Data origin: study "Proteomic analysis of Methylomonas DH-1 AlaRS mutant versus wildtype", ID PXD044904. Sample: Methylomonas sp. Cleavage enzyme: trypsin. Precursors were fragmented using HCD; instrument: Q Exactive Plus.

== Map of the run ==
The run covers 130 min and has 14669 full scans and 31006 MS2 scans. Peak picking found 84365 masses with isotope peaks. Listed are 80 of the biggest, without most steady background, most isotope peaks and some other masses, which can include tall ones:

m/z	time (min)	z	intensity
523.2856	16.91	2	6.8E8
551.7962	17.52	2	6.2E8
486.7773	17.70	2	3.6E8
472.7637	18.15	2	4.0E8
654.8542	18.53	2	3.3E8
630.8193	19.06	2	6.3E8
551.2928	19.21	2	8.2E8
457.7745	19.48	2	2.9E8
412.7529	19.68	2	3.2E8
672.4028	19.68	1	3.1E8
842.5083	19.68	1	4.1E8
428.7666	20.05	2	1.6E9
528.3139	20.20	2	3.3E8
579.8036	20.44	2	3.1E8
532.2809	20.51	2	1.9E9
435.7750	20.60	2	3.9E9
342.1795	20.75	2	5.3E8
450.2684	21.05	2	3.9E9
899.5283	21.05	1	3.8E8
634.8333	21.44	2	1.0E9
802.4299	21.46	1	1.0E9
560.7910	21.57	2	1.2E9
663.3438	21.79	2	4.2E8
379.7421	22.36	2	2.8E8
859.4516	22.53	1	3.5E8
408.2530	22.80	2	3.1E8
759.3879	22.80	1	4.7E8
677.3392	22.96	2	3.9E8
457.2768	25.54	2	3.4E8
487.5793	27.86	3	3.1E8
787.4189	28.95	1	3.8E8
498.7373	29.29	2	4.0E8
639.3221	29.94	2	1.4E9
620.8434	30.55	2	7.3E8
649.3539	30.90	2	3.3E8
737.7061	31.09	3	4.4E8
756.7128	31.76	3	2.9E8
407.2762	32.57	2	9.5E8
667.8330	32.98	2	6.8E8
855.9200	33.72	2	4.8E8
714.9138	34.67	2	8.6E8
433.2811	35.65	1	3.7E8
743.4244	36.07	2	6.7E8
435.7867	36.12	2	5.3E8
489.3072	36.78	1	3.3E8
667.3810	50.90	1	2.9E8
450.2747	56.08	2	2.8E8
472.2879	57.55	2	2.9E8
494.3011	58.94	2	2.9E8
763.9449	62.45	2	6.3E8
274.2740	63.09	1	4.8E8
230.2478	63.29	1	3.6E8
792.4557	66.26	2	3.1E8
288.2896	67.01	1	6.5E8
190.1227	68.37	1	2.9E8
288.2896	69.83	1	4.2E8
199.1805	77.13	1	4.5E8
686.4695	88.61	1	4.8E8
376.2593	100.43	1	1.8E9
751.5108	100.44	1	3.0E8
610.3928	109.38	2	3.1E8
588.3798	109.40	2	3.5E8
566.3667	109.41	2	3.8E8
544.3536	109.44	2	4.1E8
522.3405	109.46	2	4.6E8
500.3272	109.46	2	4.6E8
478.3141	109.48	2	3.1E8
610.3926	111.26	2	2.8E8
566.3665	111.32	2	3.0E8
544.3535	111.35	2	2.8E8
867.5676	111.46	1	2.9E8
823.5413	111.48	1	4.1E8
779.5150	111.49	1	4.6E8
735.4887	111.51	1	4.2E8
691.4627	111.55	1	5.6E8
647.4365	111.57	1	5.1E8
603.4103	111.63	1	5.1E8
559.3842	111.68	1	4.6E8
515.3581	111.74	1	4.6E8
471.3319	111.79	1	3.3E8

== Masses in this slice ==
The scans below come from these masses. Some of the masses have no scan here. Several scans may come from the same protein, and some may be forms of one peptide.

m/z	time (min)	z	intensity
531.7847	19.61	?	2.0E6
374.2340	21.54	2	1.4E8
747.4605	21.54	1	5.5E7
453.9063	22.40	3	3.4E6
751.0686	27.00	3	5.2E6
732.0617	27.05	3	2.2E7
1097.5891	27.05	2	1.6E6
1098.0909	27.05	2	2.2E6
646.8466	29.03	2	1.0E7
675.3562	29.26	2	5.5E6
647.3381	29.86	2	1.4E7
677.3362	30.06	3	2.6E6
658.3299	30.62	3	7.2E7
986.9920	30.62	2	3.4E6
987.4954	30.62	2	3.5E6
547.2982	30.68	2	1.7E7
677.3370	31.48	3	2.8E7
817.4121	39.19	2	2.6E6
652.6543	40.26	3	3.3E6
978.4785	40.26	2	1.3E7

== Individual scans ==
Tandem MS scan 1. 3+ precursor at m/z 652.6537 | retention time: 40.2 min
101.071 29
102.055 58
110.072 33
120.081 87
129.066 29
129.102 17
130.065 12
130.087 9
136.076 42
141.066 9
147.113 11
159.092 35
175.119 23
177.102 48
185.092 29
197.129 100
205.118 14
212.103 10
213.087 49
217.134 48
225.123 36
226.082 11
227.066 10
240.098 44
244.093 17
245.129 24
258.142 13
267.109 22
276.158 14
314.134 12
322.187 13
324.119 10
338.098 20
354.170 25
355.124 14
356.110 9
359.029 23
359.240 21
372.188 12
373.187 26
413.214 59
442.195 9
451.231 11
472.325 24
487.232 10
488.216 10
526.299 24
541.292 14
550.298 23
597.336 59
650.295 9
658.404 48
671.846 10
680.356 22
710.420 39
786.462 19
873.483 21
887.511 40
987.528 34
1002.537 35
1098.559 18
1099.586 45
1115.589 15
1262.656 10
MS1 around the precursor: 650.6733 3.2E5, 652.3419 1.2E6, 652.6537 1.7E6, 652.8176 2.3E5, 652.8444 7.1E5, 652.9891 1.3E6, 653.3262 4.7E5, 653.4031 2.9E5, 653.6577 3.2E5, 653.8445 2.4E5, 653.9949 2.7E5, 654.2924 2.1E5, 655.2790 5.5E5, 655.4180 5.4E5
Fragment matches:
ion	m/z
y1 +K	147.113
y2 +E	276.158
y3 +H	413.214
y4 +L	526.299
y5 +A	597.336
y6 +I	710.420
y7 +Y	873.483
y8 +N	987.528
y9 +Q	1115.589
y10 +F	1262.656
y11++ +P	680.356
b2 +(-17.03)-QL	225.123
b3 +E	354.170
y1-H2O	129.102
y1-NH3	130.087
y2-H2O	258.142
y9-NH3	1098.559
y11-NH3++	671.846
a2	197.129
internal DP-CO	185.092
internal DP	213.087
internal PF-CO	217.134
internal QD	244.093
internal PF	245.129
internal HE	267.109
internal ALH	322.187
internal PFQ	373.187
internal ALHE	451.231
internal PFQN	487.232
internal QDPF	488.216
internal PFQNY	650.295
immonium Q	101.071
immonium E	102.055
immonium H	110.072
immonium F	120.081
immonium Y	136.076
Call: (-17.03)-QLEQDPFQNYIALHEK
Confidence: firm
Other candidates: none

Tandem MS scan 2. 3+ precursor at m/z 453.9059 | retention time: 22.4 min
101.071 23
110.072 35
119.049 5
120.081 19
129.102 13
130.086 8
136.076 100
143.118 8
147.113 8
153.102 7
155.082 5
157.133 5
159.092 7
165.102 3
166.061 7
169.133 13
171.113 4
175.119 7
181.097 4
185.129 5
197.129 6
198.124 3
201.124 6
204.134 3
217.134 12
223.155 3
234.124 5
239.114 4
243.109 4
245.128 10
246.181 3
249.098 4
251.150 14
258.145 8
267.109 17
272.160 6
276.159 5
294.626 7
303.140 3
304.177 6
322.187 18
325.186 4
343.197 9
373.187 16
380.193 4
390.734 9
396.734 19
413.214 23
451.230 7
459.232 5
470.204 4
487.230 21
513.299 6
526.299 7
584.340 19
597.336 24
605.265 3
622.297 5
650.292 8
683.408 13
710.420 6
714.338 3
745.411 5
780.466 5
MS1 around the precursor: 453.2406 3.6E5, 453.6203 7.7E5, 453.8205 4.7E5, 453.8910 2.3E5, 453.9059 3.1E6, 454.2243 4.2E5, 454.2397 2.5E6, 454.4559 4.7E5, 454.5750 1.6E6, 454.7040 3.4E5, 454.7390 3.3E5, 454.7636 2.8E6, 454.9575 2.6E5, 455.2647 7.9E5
Relative to scan 1, this peptide measures about 596.24 Da lighter. Recurring here: that scan's y1, y2, y3, y4, y5 and y6.
Fragment matches:
ion	m/z
y1 +K	147.113
y2 +E	276.159
y3 +H	413.214
y4 +L	526.299
y5 +A	597.336
y6 +I	710.420
b2 +PF	245.128
b3 +Q	373.187
b4 +N	487.230
b5 +Y	650.292
y1-H2O	129.102
y1-NH3	130.086
y2-H2O	258.145
b4-NH3	470.204
a2	217.134
a4	459.232
a5	622.297
internal IA-CO	157.133
internal IA	185.129
internal LH-CO	223.155
internal HE-CO	239.114
internal QN	243.109
internal HE-H2O	249.098
internal LH	251.150
internal HE	267.109
internal ALH	322.187
internal LHE	380.193
internal ALHE	451.230
immonium Q	101.071
immonium H	110.072
immonium F	120.081
immonium Y	136.076
Call: PFQNYIALHEK
Confidence: firm
Other candidates: none

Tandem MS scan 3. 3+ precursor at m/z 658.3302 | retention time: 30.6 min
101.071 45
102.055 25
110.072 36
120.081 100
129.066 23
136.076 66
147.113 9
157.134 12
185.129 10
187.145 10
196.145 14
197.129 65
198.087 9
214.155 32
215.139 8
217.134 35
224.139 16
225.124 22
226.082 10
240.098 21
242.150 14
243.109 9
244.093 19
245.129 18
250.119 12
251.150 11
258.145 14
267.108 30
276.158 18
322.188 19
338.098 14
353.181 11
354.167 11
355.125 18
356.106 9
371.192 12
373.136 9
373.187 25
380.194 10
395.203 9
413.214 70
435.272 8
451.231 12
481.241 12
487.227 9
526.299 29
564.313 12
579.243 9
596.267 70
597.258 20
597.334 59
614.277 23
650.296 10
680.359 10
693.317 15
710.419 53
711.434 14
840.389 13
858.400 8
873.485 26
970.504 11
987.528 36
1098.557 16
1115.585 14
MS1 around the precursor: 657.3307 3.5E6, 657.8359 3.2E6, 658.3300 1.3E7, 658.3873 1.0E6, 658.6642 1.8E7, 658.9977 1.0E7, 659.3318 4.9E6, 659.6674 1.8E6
Against scan 1, the neutral mass is about 17.03 Da heavier. Recurring here: scan 1's y3, y4, y5, y6, y7, y8, y9 and y11++. Shifted by that mass: scan 1's b2 to 242.150, b3 to 371.192.
Fragment matches:
ion	m/z
y1 +K	147.113
y2 +E	276.158
y3 +H	413.214
y4 +L	526.299
y5 +A	597.334
y6 +I	710.419
y7 +Y	873.485
y8 +N	987.528
y9 +Q	1115.585
y11++ +PF	680.359
b2 +QL	242.150
b3 +E	371.192
b5 +QD	614.277
b7 +PF	858.400
y2-H2O	258.145
y3-H2O	395.203
y8-NH3	970.504
y9-NH3	1098.557
b2-H2O	224.139
b2-NH3	225.124
b3-H2O	353.181
b3-NH3	354.167
b4-H2O	481.241
b5-H2O	596.267
b5-NH3	597.258
b6-H2O	693.317
b7-H2O	840.389
a1	101.071
a2	214.155
internal IA-CO	157.134
internal IA	185.129
internal PF-CO	217.134
internal QN	243.109
internal QD	244.093
internal PF	245.129
internal LH	251.150
internal HE	267.108
internal ALH	322.188
internal EQD-H2O	355.125
internal EQD	373.136
internal PFQ	373.187
internal LHE	380.194
internal IALH	435.272
internal ALHE	451.231
internal PFQN	487.227
internal PFQNY	650.296
immonium E	102.055
immonium H	110.072
immonium F	120.081
immonium Y	136.076
Call: QLEQDPFQNYIALHEK
Confidence: firm
Other candidates: none

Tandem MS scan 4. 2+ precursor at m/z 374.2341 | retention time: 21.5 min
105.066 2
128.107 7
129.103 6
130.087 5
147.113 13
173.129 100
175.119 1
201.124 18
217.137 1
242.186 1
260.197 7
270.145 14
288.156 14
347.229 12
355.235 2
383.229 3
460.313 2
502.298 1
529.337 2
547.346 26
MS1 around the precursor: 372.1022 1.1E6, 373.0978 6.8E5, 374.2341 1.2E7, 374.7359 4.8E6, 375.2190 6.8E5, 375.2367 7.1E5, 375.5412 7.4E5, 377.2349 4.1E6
Fragment matches:
ion	m/z
y1 +K	147.113
y2 +I	260.197
y3 +S	347.229
y4 +L	460.313
y5 +S	547.346
b2 +SI	201.124
b3 +S	288.156
y1-H2O	129.103
y1-NH3	130.087
y2-H2O	242.186
y5-H2O	529.337
b3-H2O	270.145
b4-H2O	383.229
a2	173.129
Call: SISLSIK
Confidence: firm
Other candidates: none

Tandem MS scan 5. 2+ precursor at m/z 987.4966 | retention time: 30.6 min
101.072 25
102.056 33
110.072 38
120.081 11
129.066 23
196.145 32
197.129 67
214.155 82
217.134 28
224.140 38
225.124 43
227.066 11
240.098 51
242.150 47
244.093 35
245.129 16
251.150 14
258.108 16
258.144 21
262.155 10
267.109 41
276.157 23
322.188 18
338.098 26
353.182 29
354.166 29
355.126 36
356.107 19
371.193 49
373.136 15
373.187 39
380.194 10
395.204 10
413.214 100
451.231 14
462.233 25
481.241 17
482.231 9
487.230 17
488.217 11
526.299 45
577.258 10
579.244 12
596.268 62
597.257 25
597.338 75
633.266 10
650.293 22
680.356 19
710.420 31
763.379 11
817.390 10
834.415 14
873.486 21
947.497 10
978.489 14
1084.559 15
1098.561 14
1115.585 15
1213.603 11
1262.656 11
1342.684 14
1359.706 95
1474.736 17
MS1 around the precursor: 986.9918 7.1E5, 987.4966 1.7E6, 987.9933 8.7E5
Fragment matches:
ion	m/z
y2 +EK	276.157
y3 +H	413.214
y4 +L	526.299
y5 +A	597.338
y6 +I	710.420
y7 +Y	873.486
y9 +QN	1115.585
y10 +F	1262.656
y11 +P	1359.706
y11++	680.356
y12 +D	1474.736
b2 +QL	242.150
b3 +E	371.193
y2-H2O	258.144
y3-H2O	395.204
y9-NH3	1098.561
y11-NH3	1342.684
b2-H2O	224.140
b2-NH3	225.124
b3-H2O	353.182
b3-NH3	354.166
b4-H2O	481.241
b5-H2O	596.268
b5-NH3	597.257
a1	101.072
a2	214.155
internal PF-CO	217.134
internal EQ-H2O	240.098
internal QD	244.093
internal PF	245.129
internal LH	251.150
internal EQ	258.108
internal HE	267.109
internal ALH	322.188
internal EQD-H2O	355.126
internal EQD	373.136
internal PFQ	373.187
internal LHE	380.194
internal ALHE	451.231
internal NYIA	462.233
internal PFQN	487.230
internal QDPF	488.217
internal PFQNY	650.293
internal PFQNYI	763.379
immonium E	102.056
immonium H	110.072
immonium F	120.081
Call: QLEQDPFQNYIALHEK selected as M+1
Confidence: firm
Other candidates: none

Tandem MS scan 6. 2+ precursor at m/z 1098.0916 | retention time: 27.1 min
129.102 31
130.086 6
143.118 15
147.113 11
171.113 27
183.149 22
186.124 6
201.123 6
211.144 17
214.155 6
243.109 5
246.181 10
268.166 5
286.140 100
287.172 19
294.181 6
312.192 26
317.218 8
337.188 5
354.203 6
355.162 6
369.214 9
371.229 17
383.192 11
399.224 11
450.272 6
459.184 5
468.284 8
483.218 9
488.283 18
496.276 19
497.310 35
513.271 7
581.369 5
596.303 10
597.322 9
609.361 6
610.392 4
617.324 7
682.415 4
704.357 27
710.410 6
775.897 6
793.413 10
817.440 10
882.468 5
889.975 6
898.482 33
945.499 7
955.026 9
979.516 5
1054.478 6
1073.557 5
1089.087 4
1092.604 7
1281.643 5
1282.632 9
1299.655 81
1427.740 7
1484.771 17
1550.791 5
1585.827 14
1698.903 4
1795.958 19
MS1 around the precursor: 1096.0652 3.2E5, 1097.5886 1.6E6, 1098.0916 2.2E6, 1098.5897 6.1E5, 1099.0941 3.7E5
Fragment matches:
ion	m/z
y1 +K	147.113
y2 +V	246.181
y3 +A	317.218
y5 +GN	488.283
y6 +E	617.324
y7 +S	704.357
y8 +I	817.440
y9 +Q	945.499
y10 +Q	1073.557
y12 +PE	1299.655
y13 +K	1427.740
y14 +G	1484.771
y15 +T	1585.827
y15++	793.413
y16 +I	1698.903
y17 +P	1795.958
y17++	898.482
y18++ +L	955.026
b2 +GL	171.113
b3 +D	286.140
b4 +L	399.224
b5 +P	496.276
b6 +I	609.361
b7 +T	710.410
b17++	882.468
y1-H2O	129.102
y1-NH3	130.086
y12-H2O	1281.643
y12-NH3	1282.632
y17-NH3++	889.975
a2	143.118
a4	371.229
a5	468.284
a6	581.369
a7	682.415
internal LP-CO	183.149
internal GK	186.124
internal IS	201.123
internal LP	211.144
internal GNA	243.109
internal TGK	287.172
internal PIT-H2O	294.181
internal PIT	312.192
internal PEQ	355.162
internal PITG	369.214
internal PEQQ	483.218
internal PITGK	497.310
internal PEQQI	596.303
Call: GLDLPITGKPEQQISEGNAVK selected as M+1
Confidence: firm
Other candidates: none

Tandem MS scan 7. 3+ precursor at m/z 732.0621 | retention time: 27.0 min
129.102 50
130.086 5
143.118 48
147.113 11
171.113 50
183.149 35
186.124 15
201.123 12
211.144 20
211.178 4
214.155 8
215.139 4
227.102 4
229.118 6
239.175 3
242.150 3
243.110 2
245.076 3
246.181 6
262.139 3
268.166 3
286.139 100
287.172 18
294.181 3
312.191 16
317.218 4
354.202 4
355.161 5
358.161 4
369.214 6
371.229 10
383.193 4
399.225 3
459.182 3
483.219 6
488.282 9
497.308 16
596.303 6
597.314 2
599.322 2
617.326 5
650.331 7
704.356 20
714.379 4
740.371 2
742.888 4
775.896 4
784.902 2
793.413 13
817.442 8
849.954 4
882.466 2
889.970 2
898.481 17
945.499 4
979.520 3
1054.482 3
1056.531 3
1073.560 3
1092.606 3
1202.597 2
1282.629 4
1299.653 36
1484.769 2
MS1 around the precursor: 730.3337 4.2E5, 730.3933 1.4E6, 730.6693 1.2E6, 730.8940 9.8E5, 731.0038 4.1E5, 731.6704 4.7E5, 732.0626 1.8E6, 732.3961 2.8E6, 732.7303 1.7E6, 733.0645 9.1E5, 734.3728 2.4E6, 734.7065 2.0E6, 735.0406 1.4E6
Fragment matches:
ion	m/z
y1 +K	147.113
y2 +V	246.181
y3 +A	317.218
y5 +GN	488.282
y6 +E	617.326
y7 +S	704.356
y8 +I	817.442
y9 +Q	945.499
y10 +Q	1073.560
y11 +E	1202.597
y12 +P	1299.653
y12++	650.331
y13++ +K	714.379
y14 +G	1484.769
y14++	742.888
y15++ +T	793.413
y16++ +I	849.954
y17++ +P	898.481
b2 +GL	171.113
b3 +D	286.139
b4 +L	399.225
b17++	882.466
y1-H2O	129.102
y1-NH3	130.086
y10-NH3	1056.531
y12-NH3	1282.629
y15-NH3++	784.902
y17-NH3++	889.970
a2	143.118
a4	371.229
internal LP-CO	183.149
internal GK	186.124
internal IS	201.123
internal LP	211.144
internal QI-CO	214.155
internal IT	215.139
internal PE	227.102
internal LD	229.118
internal QI	242.150
internal GNA	243.110
internal TGK	287.172
internal PIT-H2O	294.181
internal PIT	312.191
internal PEQ	355.161
internal PITG	369.214
internal PEQQ	483.219
internal PITGK	497.308
internal PEQQI	596.303
Call: GLDLPITGKPEQQISEGNAVK
Confidence: firm
Other candidates: none

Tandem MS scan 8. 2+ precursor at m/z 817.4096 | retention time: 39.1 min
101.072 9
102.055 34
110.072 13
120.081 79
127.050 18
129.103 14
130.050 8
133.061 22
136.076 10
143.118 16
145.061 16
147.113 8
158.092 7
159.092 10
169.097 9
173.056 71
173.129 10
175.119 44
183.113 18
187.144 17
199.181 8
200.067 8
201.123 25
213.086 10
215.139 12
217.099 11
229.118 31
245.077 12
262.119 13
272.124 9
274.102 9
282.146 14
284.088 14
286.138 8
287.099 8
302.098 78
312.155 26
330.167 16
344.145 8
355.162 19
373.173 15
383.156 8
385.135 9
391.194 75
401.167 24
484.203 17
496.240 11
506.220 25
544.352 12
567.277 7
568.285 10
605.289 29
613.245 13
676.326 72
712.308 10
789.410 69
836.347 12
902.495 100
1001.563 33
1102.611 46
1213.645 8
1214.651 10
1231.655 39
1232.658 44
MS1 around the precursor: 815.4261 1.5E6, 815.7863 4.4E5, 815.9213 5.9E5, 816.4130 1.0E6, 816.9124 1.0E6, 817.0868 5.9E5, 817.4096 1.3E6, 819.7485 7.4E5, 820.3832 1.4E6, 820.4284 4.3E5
Fragment matches:
ion	m/z
y1 +R	175.119
y3 +SE	391.194
y4 +D	506.220
y5 +V	605.289
y6 +A	676.326
y7 +L	789.410
y8 +I	902.495
y9 +V	1001.563
y10 +T	1102.611
y11 +E	1231.655
b2 +GD	173.056
b3 +E	302.098
b4 +V	401.167
y1-NH3	158.092
y11-H2O	1213.645
b3-H2O	284.088
b4-H2O	383.156
b6-H2O	613.245
b7-H2O	712.308
a2	145.061
a3	274.102
a4	373.173
internal TV-CO	173.129
internal TV-H2O	183.113
internal TV	201.123
internal EV	229.118
internal DE	245.077
internal AVD	286.138
internal VET-H2O	312.155
internal VET	330.167
internal DEV	344.145
immonium E	102.055
y11-H2O isotope	1214.651
y11 isotope	1232.658
Call: GDEVETVILAVDSER selected as M+2
Confidence: firm
Other candidates: none

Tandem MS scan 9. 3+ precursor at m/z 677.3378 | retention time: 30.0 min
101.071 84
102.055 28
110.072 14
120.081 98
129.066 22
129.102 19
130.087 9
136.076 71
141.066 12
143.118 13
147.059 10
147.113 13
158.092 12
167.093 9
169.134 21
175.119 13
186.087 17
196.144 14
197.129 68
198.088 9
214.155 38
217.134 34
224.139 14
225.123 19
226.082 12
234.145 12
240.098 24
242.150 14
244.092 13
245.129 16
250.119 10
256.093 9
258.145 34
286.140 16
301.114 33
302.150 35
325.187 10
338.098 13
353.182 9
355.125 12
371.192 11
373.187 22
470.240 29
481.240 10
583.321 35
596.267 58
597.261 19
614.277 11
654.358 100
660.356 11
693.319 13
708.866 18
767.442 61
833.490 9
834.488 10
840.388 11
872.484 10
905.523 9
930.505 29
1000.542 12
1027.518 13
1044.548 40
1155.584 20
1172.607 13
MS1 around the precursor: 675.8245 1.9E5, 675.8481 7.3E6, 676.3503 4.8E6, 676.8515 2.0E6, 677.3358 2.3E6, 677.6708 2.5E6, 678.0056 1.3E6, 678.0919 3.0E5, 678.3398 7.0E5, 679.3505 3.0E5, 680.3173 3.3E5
Against scan 3, the neutral mass is about 57.02 Da heavier. The peaks in common include scan 3's b2, b3, b5 and y1. Moved by the same mass: that scan's y3 to 470.240, y4 to 583.321, y5 to 654.358, y6 to 767.442, y7 to 930.505.
Fragment matches:
ion	m/z
y1 +K	147.113
y3 +H(+57.02)E	470.240
y4 +L	583.321
y5 +A	654.358
y6 +I	767.442
y7 +Y	930.505
y8 +N	1044.548
y9 +Q	1172.607
y11++ +PF	708.866
b2 +QL	242.150
b3 +E	371.192
b5 +QD	614.277
y1-H2O	129.102
y1-NH3	130.087
y2-H2O	258.145
y8-NH3	1027.518
y9-NH3	1155.584
b2-H2O	224.139
b2-NH3	225.123
b3-H2O	353.182
b4-H2O	481.240
b5-H2O	596.267
b6-H2O	693.319
b7-H2O	840.388
a1	101.071
a2	214.155
internal PF-CO	217.134
internal QD	244.092
internal PF	245.129
internal PFQ	373.187
immonium E	102.055
immonium H	110.072
immonium F	120.081
immonium Y	136.076
Call: QLEQDPFQNYIALH(+57.02)EK
Confidence: good
Other candidates: none

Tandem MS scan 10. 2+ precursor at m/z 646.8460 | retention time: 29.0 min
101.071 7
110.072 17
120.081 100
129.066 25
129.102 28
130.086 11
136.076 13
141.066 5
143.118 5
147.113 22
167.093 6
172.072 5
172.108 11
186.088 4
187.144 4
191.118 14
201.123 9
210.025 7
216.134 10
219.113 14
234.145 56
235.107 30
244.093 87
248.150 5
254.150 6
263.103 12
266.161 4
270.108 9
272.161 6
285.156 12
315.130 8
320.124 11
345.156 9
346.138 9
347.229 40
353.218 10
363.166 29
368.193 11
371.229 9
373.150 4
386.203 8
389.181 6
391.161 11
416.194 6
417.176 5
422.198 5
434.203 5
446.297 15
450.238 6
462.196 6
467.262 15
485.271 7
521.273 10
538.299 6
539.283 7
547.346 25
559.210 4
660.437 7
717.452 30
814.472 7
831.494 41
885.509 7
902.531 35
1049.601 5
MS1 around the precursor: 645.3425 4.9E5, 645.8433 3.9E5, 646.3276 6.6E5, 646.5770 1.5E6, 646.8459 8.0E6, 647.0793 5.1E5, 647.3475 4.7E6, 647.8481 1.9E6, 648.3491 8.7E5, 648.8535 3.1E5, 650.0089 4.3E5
Fragment matches:
ion	m/z
y1 +K	147.113
y2 +S	234.145
y3 +I	347.229
y4 +V	446.297
y5 +T	547.346
y7 +GL	717.452
y8 +N	831.494
y9 +A	902.531
y10 +F	1049.601
b2 +AG	129.066
b3 +D	244.093
b4 +F	391.161
b5 +A	462.196
y1-H2O	129.102
y1-NH3	130.086
y2-H2O	216.134
y8-NH3	814.472
y9-NH3	885.509
b4-H2O	373.150
b6-NH3	559.210
a2	101.071
a4	363.166
a5	434.203
internal NG	172.072
internal AN	186.088
internal FA-CO	191.118
internal TV	201.123
internal FA	219.113
internal DF-CO	235.107
internal GLT-H2O	254.150
internal DF	263.103
internal GLT	272.161
internal NGL	285.156
internal GDF	320.124
internal GLTV	371.229
internal NGLT	386.203
immonium F	120.081
Call: AGDFANGLTVISK
Confidence: firm
Other candidates: none

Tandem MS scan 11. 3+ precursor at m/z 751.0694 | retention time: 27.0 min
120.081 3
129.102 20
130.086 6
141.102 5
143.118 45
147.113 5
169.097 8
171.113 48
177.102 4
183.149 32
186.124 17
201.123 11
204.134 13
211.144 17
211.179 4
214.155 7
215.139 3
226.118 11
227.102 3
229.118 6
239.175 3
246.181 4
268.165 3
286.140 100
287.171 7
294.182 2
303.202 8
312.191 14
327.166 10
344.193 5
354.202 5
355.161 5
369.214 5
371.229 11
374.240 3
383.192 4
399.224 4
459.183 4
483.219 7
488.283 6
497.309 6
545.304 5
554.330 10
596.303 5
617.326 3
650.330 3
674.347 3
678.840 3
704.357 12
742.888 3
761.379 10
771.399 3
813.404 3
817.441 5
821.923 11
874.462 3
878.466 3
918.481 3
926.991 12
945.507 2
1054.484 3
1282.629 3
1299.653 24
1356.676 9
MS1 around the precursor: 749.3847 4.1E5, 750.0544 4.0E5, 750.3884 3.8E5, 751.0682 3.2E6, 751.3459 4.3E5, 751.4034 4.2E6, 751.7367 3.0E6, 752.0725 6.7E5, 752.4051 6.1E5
Against scan 7, this peptide measures about 57.02 Da heavier. Recurring here: that scan's y2, y5, y6, y7, y8, y9, y12 and y12++. Shifted by that mass, divided by the ion's charge: scan 7's y13++ to 742.888, y14++ to 771.399, y15++ to 821.923, y16++ to 878.466, y17++ to 926.991.
Fragment matches:
ion	m/z
y1 +K	147.113
y2 +V	246.181
y5 +GNA	488.283
y6 +E	617.326
y7 +S	704.357
y8 +I	817.441
y9 +Q	945.507
y12 +PEQ	1299.653
y12++	650.330
y13++ +K(+57.02)	742.888
y14++ +G	771.399
y15++ +T	821.923
y16++ +I	878.466
y17++ +P	926.991
b2 +GL	171.113
b3 +D	286.140
b4 +L	399.224
y1-H2O	129.102
y1-NH3	130.086
y12-NH3	1282.629
y15-NH3++	813.404
y17-NH3++	918.481
a2	143.118
a4	371.229
internal LP-CO	183.149
internal IS	201.123
internal LP	211.144
internal IT	215.139
internal PE	227.102
internal LD	229.118
internal PIT-H2O	294.182
internal PIT	312.191
internal TGK(+57.02)	344.193
internal PEQ	355.161
internal PITG	369.214
internal PEQQ	483.219
internal PITGK(+57.02)	554.330
internal PEQQI	596.303
Call: GLDLPITGK(+57.02)PEQQISEGNAVK
Confidence: tentative
Other candidates: GLDLPITGKPE(+57.02)QQISEGNAVK - speculative

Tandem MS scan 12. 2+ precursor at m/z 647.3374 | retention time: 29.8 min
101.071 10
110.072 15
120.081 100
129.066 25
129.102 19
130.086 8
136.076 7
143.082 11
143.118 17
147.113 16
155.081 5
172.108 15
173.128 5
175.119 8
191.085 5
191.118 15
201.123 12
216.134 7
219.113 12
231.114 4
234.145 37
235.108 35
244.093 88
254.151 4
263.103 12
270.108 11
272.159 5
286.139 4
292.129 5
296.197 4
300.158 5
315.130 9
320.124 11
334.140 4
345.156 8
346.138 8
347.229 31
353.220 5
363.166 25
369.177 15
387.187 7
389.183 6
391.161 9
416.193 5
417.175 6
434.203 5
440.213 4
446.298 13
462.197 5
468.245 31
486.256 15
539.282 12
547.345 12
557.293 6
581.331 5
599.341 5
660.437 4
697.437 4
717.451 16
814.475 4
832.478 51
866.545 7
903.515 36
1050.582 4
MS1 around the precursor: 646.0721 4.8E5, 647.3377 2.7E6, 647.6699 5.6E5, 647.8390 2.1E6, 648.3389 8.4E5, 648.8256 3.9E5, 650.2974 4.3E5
Compared with scan 10, the neutral mass is about 0.98 Da heavier. The peaks in common include scan 10's b4, b5, y1, y2, y3, y4, y5 and y7. Moved by the same mass: that scan's y8 to 832.478, y9 to 903.515, y10 to 1050.582.
Fragment matches:
ion	m/z
y1 +K	147.113
y2 +S	234.145
y3 +I	347.229
y4 +V	446.298
y5 +T	547.345
y7 +GL	717.451
y8 +N(+0.98)	832.478
y9 +A	903.515
y10 +F	1050.582
b2 +AG	129.066
b3 +D	244.093
b4 +F	391.161
b5 +A	462.197
y1-H2O	129.102
y1-NH3	130.086
y2-H2O	216.134
y8-H2O	814.475
a2	101.071
a4	363.166
a5	434.203
internal TV-CO	173.128
internal FA-CO	191.118
internal TV	201.123
internal FA	219.113
internal DF-CO	235.108
internal GLT-H2O	254.151
internal DF	263.103
internal GLT	272.159
internal N(+0.98)GL	286.139
internal GDF	320.124
internal DFA	334.140
internal N(+0.98)GLT	387.187
immonium F	120.081
Call: AGDFAN(+0.98)GLTVISK
Confidence: firm
Other candidates: none

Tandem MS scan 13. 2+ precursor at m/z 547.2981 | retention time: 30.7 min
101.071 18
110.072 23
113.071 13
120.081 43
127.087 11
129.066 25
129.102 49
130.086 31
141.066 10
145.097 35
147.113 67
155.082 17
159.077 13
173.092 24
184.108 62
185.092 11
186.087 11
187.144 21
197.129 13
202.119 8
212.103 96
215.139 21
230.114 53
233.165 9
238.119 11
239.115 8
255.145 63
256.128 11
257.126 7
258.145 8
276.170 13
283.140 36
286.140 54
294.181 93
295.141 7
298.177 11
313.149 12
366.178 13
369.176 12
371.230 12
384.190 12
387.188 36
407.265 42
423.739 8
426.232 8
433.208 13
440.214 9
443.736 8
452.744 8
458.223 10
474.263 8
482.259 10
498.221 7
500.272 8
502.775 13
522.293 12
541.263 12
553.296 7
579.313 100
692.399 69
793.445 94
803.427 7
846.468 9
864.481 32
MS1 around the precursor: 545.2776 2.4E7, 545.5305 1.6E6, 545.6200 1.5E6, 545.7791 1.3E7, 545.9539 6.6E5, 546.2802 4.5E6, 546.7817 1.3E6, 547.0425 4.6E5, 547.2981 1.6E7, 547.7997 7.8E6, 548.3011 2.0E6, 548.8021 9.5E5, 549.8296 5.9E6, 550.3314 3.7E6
Fragment matches:
ion	m/z
y1 +K	147.113
y2 +F	294.181
y3 +I	407.265
y4 +D	522.293
y5 +G	579.313
y6 +L	692.399
y7 +T	793.445
y8 +A	864.481
b2 +AG	129.066
b3 +T	230.114
y1-H2O	129.102
y1-NH3	130.086
y2-H2O	276.170
y8-H2O	846.468
y8-H2O++	423.739
y9-H2O++	474.263
y10-H2O++	502.775
b3-H2O	212.103
b4-H2O	283.140
b5-H2O	384.190
a2	101.071
a3	202.119
internal GT-H2O	141.066
internal TA-CO	145.097
internal TA-H2O	155.082
internal GT	159.077
internal TA	173.092
internal TL-CO	187.144
internal TL-H2O	197.129
internal TL	215.139
internal LGD	286.140
internal TLGD	387.188
internal GDIF	433.208
immonium F	120.081
Call: AGTATLGDIFK
Confidence: firm
Other candidates: none

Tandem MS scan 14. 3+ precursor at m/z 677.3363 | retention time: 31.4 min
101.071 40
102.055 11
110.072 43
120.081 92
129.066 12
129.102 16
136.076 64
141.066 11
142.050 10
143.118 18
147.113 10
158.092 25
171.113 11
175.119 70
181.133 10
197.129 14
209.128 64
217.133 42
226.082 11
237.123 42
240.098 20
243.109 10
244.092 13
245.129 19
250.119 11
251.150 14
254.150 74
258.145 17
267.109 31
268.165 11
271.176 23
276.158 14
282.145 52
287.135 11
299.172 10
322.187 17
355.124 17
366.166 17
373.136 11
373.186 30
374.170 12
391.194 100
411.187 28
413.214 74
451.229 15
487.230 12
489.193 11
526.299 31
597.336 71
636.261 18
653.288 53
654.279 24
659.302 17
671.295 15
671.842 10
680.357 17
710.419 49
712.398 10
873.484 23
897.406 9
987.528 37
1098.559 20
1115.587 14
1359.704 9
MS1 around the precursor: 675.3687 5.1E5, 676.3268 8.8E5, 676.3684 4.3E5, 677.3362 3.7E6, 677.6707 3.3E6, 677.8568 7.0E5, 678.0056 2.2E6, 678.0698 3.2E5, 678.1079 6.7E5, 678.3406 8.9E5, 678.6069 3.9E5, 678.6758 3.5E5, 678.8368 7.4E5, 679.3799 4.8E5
Fragment matches:
ion	m/z
y1 +K	147.113
y2 +E	276.158
y3 +H	413.214
y4 +L	526.299
y5 +A	597.336
y6 +I	710.419
y7 +Y	873.484
y8 +N	987.528
y9 +Q	1115.587
y11 +PF	1359.704
y11++	680.357
b2 +(+57.02)-QL	299.172
b5 +EQD	671.295
y1-H2O	129.102
y2-H2O	258.145
y9-NH3	1098.559
y11-NH3++	671.842
b2-NH3	282.145
b3-NH3	411.187
b5-H2O	653.288
b5-NH3	654.279
b7-H2O	897.406
a1	158.092
a2	271.176
internal PF-CO	217.133
internal QN	243.109
internal QD	244.092
internal PF	245.129
internal LH	251.150
internal HE	267.109
internal ALH	322.187
internal EQD-H2O	355.124
internal EQD	373.136
internal PFQ	373.186
internal ALHE	451.229
internal PFQN	487.230
immonium Q	101.071
immonium E	102.055
immonium H	110.072
immonium F	120.081
immonium Y	136.076
Call: (+57.02)-QLEQDPFQNYIALHEK
Confidence: tentative
Other candidates: none

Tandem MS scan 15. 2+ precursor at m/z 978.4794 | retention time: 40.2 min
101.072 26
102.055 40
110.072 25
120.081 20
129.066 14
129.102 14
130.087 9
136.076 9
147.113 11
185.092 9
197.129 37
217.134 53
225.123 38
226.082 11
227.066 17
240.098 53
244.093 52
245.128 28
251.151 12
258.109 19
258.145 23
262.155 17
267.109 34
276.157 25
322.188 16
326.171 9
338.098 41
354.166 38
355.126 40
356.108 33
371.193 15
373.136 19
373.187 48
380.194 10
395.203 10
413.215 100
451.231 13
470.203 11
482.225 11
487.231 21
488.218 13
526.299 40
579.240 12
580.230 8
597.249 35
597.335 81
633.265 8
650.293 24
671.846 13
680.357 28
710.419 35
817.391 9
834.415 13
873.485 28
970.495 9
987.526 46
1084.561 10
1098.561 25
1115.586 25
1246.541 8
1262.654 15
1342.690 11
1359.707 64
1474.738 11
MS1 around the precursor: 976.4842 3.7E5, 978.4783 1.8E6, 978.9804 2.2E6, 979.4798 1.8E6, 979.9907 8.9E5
The same neutral mass as scan 1, in a different charge state and at about the same time. The peaks in common include scan 1's y4, y5, y6, y7, y8, y9, y10 and y11++.
Fragment matches:
ion	m/z
y1 +K	147.113
y2 +E	276.157
y3 +H	413.215
y4 +L	526.299
y5 +A	597.335
y6 +I	710.419
y7 +Y	873.485
y8 +N	987.526
y9 +Q	1115.586
y10 +F	1262.654
y11 +P	1359.707
y11++	680.357
y12 +D	1474.738
b2 +(-17.03)-QL	225.123
b3 +E	354.166
b4 +Q	482.225
b5 +D	597.249
b10	1246.541
y1-H2O	129.102
y1-NH3	130.087
y2-H2O	258.145
y3-H2O	395.203
y8-NH3	970.495
y9-NH3	1098.561
y11-NH3	1342.690
y11-NH3++	671.846
b5-H2O	579.240
b5-NH3	580.230
a2	197.129
a3	326.171
internal PF-CO	217.134
internal EQ-H2O	240.098
internal QD	244.093
internal PF	245.128
internal LH	251.151
internal EQ	258.109
internal HE	267.109
internal ALH	322.188
internal EQD-H2O	355.126
internal LEQ	371.193
internal EQD	373.136
internal PFQ	373.187
internal LHE	380.194
internal ALHE	451.231
internal PFQN	487.231
internal QDPF	488.218
internal PFQNY	650.293
immonium Q	101.072
immonium E	102.055
immonium H	110.072
immonium F	120.081
immonium Y	136.076
Call: (-17.03)-QLEQDPFQNYIALHEK
Confidence: firm
Other candidates: none

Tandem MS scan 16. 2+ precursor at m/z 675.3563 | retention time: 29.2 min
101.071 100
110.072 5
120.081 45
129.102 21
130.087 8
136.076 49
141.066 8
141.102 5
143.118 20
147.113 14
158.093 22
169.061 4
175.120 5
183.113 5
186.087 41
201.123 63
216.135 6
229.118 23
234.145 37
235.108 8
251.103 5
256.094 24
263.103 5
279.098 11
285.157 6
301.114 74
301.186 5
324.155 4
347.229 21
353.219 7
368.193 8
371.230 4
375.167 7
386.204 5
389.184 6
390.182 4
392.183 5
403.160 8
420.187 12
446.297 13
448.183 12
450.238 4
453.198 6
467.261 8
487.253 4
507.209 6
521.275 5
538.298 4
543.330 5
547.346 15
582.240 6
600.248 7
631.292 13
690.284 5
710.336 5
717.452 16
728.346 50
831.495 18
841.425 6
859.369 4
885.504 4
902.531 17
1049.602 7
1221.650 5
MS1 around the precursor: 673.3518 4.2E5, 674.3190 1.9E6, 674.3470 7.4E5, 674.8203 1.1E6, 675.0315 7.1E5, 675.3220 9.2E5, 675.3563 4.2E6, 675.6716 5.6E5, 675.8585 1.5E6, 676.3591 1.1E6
Against scan 10, this peptide measures about 57.02 Da heavier. Shared peaks include that scan's y2, y3, y4, y5, y7, y8, y9 and y10. Moved by the same mass: scan 10's b2 to 186.087, b3 to 301.114, b4 to 448.183.
Fragment matches:
ion	m/z
y1 +K	147.113
y2 +S	234.145
y3 +I	347.229
y4 +V	446.297
y5 +T	547.346
y7 +GL	717.452
y8 +N	831.495
y9 +A	902.531
y10 +F	1049.602
y12 +GD	1221.650
b2 +(+57.02)-AG	186.087
b3 +D	301.114
b4 +F	448.183
b7 +ANG	690.284
y1-H2O	129.102
y1-NH3	130.087
y2-H2O	216.135
y9-NH3	885.504
a1	101.071
a2	158.093
a4	420.187
internal TV-H2O	183.113
internal TV	201.123
internal DF-CO	235.108
internal DF	263.103
internal NGL	285.157
internal GLTV	371.230
internal NGLT	386.204
immonium F	120.081
Call: (+57.02)-AGDFANGLTVISK
Confidence: good
Other candidates: none

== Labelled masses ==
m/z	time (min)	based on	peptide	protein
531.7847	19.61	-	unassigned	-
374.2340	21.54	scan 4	SISLSIK	rpsA
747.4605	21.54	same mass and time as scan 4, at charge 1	SISLSIK	rpsA
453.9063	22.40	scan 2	PFQNYIALHEK	rpsA
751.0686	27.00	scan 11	GLDLPITGK(+57.02)PEQQISEGNAVK (uncertain)	nqrA, if the peptide is right
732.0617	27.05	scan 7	GLDLPITGKPEQQISEGNAVK	nqrA
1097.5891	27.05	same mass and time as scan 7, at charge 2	GLDLPITGKPEQQISEGNAVK	nqrA
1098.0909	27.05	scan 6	GLDLPITGKPEQQISEGNAVK selected as M+1	nqrA
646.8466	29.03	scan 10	AGDFANGLTVISK	a variant or close relative of nqrA
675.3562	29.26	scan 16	(+57.02)-AGDFANGLTVISK	a variant or close relative of nqrA
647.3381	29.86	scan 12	AGDFAN(+0.98)GLTVISK	a variant or close relative of nqrA
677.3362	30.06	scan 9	QLEQDPFQNYIALH(+57.02)EK	rpsA
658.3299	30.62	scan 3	QLEQDPFQNYIALHEK	rpsA
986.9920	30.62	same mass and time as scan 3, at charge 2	QLEQDPFQNYIALHEK	rpsA
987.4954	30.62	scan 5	QLEQDPFQNYIALHEK selected as M+1	rpsA
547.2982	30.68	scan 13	AGTATLGDIFK	rpsA
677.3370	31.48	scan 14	(+57.02)-QLEQDPFQNYIALHEK (only a guess)	rpsA, if the peptide is right
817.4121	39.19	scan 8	GDEVETVILAVDSER selected as M+2	rpsA
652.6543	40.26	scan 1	(-17.03)-QLEQDPFQNYIALHEK	rpsA
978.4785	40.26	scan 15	(-17.03)-QLEQDPFQNYIALHEK	rpsA

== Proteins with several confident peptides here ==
- Scans 1, 2, 3, 4, 5, 8, 9, 13 and 15: 5 peptides of 30S ribosomal protein S1 (rpsA, A0A177N734, Methylomonas koyamae). These scans cover residues 412-426, 435-450, 514-520 and 539-549 of its 553 residues. Scan 14 may belong here too.
- Scans 6, 7, 10, 12 and 16: 2 peptides of Na(+)-translocating NADH-quinone reductase subunit A (nqrA, A0A177NBG3, Methylomonas koyamae) or of its close relatives. Scan 11 may belong here too.